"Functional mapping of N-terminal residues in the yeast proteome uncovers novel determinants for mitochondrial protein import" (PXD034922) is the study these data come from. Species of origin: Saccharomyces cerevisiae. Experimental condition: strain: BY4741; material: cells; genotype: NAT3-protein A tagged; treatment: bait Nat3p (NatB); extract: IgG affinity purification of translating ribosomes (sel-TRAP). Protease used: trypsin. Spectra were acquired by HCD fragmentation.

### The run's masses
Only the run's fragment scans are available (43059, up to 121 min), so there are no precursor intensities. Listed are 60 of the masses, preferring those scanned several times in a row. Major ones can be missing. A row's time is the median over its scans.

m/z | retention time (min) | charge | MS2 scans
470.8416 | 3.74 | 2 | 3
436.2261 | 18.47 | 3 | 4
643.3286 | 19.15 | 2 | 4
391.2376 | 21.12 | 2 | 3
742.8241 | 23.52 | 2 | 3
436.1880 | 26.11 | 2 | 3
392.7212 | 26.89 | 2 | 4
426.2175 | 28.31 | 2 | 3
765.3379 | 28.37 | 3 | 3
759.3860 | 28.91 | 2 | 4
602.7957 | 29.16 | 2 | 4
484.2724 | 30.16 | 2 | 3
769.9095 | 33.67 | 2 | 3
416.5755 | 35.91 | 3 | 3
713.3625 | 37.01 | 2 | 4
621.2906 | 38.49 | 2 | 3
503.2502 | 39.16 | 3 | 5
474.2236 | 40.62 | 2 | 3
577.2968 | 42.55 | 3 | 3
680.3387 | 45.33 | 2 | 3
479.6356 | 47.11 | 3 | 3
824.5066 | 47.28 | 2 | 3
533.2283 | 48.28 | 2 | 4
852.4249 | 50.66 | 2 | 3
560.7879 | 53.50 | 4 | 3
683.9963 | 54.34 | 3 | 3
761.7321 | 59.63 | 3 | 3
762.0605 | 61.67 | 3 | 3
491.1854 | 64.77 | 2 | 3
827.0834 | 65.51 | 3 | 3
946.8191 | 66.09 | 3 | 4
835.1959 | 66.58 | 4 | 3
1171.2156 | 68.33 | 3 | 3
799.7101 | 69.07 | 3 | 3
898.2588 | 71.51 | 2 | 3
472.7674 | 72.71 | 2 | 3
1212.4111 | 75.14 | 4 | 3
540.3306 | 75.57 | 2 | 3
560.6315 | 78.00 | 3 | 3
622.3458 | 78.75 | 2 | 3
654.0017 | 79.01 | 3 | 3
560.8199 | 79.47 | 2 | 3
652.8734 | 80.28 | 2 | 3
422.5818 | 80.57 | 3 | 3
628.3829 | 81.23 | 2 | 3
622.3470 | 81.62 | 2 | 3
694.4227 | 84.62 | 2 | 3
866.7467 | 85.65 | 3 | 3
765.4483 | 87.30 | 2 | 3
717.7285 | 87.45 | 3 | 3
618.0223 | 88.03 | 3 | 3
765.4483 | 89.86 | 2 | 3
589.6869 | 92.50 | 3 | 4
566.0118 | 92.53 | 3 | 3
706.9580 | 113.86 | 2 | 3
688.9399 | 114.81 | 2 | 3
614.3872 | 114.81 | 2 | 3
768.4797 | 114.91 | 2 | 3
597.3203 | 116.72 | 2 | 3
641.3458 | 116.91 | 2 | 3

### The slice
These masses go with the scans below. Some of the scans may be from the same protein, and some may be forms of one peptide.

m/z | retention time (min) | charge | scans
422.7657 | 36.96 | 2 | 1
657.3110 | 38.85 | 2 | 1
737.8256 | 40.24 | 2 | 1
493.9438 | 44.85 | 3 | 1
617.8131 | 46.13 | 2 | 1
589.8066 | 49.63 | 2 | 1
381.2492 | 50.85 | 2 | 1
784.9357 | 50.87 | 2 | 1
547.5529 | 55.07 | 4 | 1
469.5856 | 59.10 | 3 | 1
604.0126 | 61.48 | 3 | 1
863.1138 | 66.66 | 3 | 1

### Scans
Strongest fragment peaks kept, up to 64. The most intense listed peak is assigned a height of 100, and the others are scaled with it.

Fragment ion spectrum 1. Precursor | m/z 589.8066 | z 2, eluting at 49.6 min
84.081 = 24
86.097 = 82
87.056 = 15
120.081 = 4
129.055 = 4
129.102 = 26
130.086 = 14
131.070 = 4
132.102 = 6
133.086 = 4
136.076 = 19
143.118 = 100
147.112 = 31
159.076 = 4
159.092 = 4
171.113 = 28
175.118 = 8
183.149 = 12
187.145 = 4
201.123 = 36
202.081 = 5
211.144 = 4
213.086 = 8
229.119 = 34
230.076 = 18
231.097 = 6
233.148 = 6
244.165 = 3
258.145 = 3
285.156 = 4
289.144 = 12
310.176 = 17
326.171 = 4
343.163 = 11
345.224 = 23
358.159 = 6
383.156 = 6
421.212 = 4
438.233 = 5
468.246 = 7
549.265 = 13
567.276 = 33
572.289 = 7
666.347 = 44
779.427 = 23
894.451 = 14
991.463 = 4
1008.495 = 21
Proposed sequence: GLNDLVEQYK, 99%
Source protein: Pre-mRNA-splicing helicase BRR2 (BRR2, P32639)
Fragment matches:
* 84.08 = immonium K-NH3
* 86.10 = immonium L/I
* 87.06 = immonium N
* 129.10 = y1-H2O
* 130.09 = y1-NH3
* 136.08 = immonium Y
* 143.12 = a2
* 147.11 = y1
* 171.11 = b2
* 201.12 = int(DL-CO)
* 202.08 = int(ND-CO)
* 229.12 = int(DL)
* 230.08 = int(ND)
* 285.16 = b3
* 310.18 = y2
* 343.16 = int(LND)
* 383.16 = b4-NH3
* 421.21 = y3-NH3
* 438.23 = y3
* 549.27 = y4-H2O
* 567.28 = y4
* 666.35 = y5
* 779.43 = y6
* 894.45 = y7
* 991.46 = y8-NH3
* 1008.50 = y8

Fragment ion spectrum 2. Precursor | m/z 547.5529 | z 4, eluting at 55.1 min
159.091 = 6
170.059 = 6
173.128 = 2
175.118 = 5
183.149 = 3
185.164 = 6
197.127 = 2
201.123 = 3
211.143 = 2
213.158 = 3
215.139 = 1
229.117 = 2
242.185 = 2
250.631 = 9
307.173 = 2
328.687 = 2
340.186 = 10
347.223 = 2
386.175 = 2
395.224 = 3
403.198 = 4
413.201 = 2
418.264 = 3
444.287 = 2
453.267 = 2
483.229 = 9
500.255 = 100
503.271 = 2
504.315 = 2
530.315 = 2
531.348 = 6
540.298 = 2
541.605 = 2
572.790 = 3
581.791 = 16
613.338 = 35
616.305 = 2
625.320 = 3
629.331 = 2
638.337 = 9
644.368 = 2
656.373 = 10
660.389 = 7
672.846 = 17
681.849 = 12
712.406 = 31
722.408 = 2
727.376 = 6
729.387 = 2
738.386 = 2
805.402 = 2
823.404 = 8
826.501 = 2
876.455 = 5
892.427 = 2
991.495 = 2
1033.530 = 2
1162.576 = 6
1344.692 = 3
Proposed sequence: DKQNHLSPLEISIVLPNNR, 99%
Source protein: Transcriptional regulatory protein TOD6 (TOD6, P34219)
Fragment matches:
* 173.13 = int(LS-CO)
* 175.12 = y1
* 183.15 = int(PL-CO)
* 185.16 = int(IV-CO)
* 201.12 = int(LS)
* 211.14 = int(PL)
* 213.16 = int(IV)
* 250.63 = y4 2+
* 307.17 = y5 2+
* 340.19 = int(PLE)
* 386.18 = y3-NH3
* 403.20 = y3
* 453.27 = int(PLEI)
* 483.23 = y4-NH3
* 500.26 = y4
* 540.30 = int(PLEIS)
* 572.79 = b10-H2O 2+
* 581.79 = b10 2+
* 613.34 = y5
* 629.33 = b11-H2O 2+
* 638.34 = b11 2+
* 672.85 = b12-H2O 2+
* 681.85 = b12 2+
* 712.41 = y6
* 729.39 = b13-H2O 2+
* 738.39 = b13 2+
* 823.40 = b7
* 1033.53 = b9
* 1162.58 = b10
* 1344.69 = b12-H2O

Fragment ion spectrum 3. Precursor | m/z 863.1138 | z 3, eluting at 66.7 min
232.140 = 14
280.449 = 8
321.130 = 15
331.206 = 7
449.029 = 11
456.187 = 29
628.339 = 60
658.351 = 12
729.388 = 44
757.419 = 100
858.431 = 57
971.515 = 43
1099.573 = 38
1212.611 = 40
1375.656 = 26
Proposed sequence: RLEASTVPWGDYLQLETPAEVGR, 99%
Source protein: Pre-mRNA-splicing helicase BRR2 (BRR2, P32639)
Fragment matches:
* 232.14 = y2
* 331.21 = y3
* 456.19 = int(PWGD)
* 628.34 = y6
* 658.35 = b6
* 729.39 = y7
* 757.42 = b7
* 858.43 = y8
* 971.52 = y9
* 1099.57 = y10
* 1375.66 = b12

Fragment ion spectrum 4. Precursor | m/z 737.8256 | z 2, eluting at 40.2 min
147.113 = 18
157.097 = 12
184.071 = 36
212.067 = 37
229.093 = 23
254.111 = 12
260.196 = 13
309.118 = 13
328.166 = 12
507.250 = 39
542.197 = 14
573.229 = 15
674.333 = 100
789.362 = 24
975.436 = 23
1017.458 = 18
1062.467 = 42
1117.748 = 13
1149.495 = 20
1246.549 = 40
Proposed sequence: NNPSSWDPSDDIK, 99%
Source protein: Transcriptional regulatory protein TOD6 (TOD6, P34219)
Fragment matches:
* 147.11 = y1
* 212.07 = b2-NH3
* 229.09 = b2
* 260.20 = y2
* 309.12 = b3-NH3
* 573.23 = int(PSSWD)
* 674.33 = y6
* 789.36 = y7
* 975.44 = y8
* 1062.47 = y9
* 1149.50 = y10
* 1246.55 = y11

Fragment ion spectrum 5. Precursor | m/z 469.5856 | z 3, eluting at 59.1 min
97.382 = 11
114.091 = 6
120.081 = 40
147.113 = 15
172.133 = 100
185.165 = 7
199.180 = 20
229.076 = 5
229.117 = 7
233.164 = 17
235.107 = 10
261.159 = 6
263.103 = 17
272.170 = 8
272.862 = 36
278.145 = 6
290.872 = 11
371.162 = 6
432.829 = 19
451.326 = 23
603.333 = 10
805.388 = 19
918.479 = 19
Proposed sequence: IDFLLSDWNKR, 90%
Source protein: Pre-mRNA-splicing helicase BRR2 (BRR2, P32639)
Fragment matches:
* 120.08 = immonium F
* 229.12 = b2
* 603.33 = y4
* 805.39 = y6
* 918.48 = y7

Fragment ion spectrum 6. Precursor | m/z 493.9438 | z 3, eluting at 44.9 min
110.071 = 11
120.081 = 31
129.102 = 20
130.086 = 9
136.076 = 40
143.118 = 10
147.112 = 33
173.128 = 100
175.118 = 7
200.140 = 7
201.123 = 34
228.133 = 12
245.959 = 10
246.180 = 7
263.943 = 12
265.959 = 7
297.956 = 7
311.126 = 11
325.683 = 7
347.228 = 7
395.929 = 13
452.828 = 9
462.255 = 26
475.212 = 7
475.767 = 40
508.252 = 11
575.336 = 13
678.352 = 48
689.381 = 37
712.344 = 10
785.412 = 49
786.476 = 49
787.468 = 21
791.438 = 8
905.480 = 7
Proposed sequence: IQHELGINIDSLK, 99%
Source protein: Pre-mRNA-splicing helicase BRR2 (BRR2, P32639)
Fragment matches:
* 110.07 = immonium H
* 129.10 = y1-H2O
* 130.09 = y1-NH3
* 147.11 = y1
* 347.23 = y3
* 462.26 = y4
* 508.25 = b4
* 575.34 = y5
* 678.35 = b6
* 689.38 = y6
* 791.44 = b7
* 905.48 = b8

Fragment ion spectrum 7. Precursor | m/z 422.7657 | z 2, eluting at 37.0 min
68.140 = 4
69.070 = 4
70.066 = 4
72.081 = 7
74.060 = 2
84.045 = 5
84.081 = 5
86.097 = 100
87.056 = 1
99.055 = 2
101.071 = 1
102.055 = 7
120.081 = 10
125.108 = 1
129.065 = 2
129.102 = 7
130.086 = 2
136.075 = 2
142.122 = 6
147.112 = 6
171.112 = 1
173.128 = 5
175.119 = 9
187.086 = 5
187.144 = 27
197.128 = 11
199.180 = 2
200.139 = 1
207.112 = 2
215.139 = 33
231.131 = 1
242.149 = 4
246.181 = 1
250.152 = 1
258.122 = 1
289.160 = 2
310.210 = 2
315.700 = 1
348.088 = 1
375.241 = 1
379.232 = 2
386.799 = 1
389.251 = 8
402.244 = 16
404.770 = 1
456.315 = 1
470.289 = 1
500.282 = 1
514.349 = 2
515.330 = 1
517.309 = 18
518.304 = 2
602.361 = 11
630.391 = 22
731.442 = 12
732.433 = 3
Proposed sequence: ITIQLTR, 85%; else anything else, 15%
Source protein: Pre-mRNA-splicing helicase BRR2 (BRR2, P32639)
Fragment matches:
* 74.06 = immonium T
* 84.05 = immonium Q-NH3
* 86.10 = immonium L/I
* 101.07 = immonium Q
* 175.12 = y1
* 187.14 = a2
* 197.13 = b2-H2O
* 215.14 = b2
* 242.15 = int(IQ)
* 250.15 = y4-H2O 2+
* 310.21 = b3-H2O
* 315.70 = y5 2+
* 389.25 = y3
* 500.28 = y4-NH3
* 517.31 = y4
* 630.39 = y5
* 731.44 = y6

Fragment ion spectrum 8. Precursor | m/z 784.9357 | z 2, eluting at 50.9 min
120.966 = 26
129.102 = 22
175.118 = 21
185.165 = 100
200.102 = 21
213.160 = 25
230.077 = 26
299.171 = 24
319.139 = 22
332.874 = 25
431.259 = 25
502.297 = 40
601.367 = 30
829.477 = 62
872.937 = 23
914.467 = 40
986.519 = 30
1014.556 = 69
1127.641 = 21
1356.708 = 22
Proposed sequence: LVDNLNAEVVAGNIK, 99%
Source protein: Pre-mRNA-splicing helicase BRR2 (BRR2, P32639)
Fragment matches:
* 129.10 = y1-H2O
* 185.17 = a2
* 213.16 = b2
* 230.08 = int(DN)
* 299.17 = int(LNA)
* 431.26 = y4
* 502.30 = y5
* 601.37 = y6
* 829.48 = y8
* 1014.56 = y10
* 1127.64 = y11
* 1356.71 = y13

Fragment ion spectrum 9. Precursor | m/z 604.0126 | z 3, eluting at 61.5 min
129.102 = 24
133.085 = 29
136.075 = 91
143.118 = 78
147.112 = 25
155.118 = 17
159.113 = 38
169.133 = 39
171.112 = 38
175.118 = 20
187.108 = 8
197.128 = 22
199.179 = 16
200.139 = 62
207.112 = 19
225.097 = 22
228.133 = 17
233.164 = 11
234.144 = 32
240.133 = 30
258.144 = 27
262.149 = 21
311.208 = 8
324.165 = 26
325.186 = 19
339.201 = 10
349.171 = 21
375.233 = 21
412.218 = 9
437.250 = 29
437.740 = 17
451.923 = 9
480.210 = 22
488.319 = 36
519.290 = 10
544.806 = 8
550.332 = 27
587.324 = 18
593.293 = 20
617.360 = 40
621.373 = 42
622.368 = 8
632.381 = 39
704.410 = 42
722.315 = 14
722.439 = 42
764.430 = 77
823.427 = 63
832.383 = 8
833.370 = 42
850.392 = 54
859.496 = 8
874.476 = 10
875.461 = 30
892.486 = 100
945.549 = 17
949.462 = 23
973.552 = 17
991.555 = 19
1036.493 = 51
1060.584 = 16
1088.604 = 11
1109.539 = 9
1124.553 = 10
Proposed sequence: SHVLLATPVQFELLSR, 99%
Source protein: Pre-mRNA-splicing helicase BRR2 (BRR2, P32639)
Fragment matches:
* 175.12 = y1
* 225.10 = b2
* 262.15 = y2
* 324.17 = b3
* 325.19 = int(PVQ)
* 375.23 = y3
* 437.25 = b4
* 437.74 = y7-H2O 2+
* 488.32 = y4
* 544.81 = y9 2+
* 550.33 = b5
* 617.36 = y5
* 621.37 = b6
* 704.41 = b7-H2O
* 764.43 = y6
* 874.48 = y7-H2O
* 875.46 = y7-NH3
* 892.49 = y7
* 973.55 = y8-H2O
* 991.56 = y8
* 1088.60 = y9

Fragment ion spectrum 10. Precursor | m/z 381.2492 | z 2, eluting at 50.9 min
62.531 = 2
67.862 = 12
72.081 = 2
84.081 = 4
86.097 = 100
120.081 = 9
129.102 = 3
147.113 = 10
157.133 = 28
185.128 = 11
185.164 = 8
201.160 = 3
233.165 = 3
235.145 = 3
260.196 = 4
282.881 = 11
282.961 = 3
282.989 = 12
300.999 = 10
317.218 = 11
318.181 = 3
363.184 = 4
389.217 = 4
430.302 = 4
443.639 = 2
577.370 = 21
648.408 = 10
Proposed sequence: LAFLGIK, 99%
Source protein: Pre-mRNA-splicing helicase BRR2 (BRR2, P32639)
Fragment matches:
* 84.08 = immonium K-NH3
* 86.10 = immonium L/I
* 120.08 = immonium F
* 129.10 = y1-H2O
* 147.11 = y1
* 157.13 = a2
* 185.13 = b2
* 260.20 = y2
* 317.22 = y3
* 318.18 = int(FLG)
* 389.22 = int(AFLG)
* 430.30 = y4
* 577.37 = y5
* 648.41 = y6

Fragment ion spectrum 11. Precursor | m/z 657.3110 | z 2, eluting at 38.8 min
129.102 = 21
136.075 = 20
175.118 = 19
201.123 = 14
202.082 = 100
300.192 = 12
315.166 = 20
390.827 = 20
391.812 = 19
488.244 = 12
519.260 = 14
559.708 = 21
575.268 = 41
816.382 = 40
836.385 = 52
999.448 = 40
Proposed sequence: SNIYNFSPSER, 99%
Source protein: Pre-mRNA-splicing helicase BRR2 (BRR2, P32639)
Fragment matches:
* 136.08 = immonium Y
* 175.12 = y1
* 202.08 = b2
* 315.17 = b3
* 488.24 = y4
* 836.39 = y7
* 999.45 = y8

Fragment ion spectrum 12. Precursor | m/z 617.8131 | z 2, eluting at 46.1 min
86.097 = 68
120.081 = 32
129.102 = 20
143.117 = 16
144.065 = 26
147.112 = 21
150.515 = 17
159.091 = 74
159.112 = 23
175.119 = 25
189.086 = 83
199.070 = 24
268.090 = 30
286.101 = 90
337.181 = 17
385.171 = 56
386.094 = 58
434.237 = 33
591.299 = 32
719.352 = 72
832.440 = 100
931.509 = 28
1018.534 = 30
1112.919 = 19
Proposed sequence: DTSVIQDLSEK, 99%
Source protein: Pre-mRNA-splicing helicase BRR2 (BRR2, P32639)
Fragment matches:
* 86.10 = immonium L/I
* 129.10 = y1-H2O
* 147.11 = y1
* 189.09 = a2
* 199.07 = b2-H2O
* 286.10 = b3-H2O
* 385.17 = b4-H2O
* 591.30 = y5
* 719.35 = y6
* 832.44 = y7
* 931.51 = y8
* 1018.53 = y9

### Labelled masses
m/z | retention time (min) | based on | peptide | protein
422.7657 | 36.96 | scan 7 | ITIQLTR | BRR2
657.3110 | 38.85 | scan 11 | SNIYNFSPSER | BRR2
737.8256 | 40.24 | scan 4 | NNPSSWDPSDDIK | TOD6
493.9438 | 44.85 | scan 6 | IQHELGINIDSLK | BRR2
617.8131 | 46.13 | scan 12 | DTSVIQDLSEK | BRR2
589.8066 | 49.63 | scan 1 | GLNDLVEQYK | BRR2
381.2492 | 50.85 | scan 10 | LAFLGIK | BRR2
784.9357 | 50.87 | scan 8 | LVDNLNAEVVAGNIK | BRR2
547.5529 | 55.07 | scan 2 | DKQNHLSPLEISIVLPNNR | TOD6
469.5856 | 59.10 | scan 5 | IDFLLSDWNKR | BRR2
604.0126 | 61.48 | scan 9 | SHVLLATPVQFELLSR | BRR2
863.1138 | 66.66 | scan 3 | RLEASTVPWGDYLQLETPAEVGR | BRR2

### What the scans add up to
- Scans 1, 3, 5, 6, 7, 8, 9, 10, 11 and 12: 10 peptides of Pre-mRNA-splicing helicase BRR2 (BRR2, P32639). These scans cover residues 169-181, 305-315, 381-390, 578-584, 916-930, 1159-1181, 1405-1415, 1442-1457, 1530-1540 and 2071-2077 of its 2163 residues.
- Scans 2 and 4: 2 peptides of Transcriptional regulatory protein TOD6 (TOD6, P34219). These scans cover residues 73-85 and 410-428 of its 525 residues.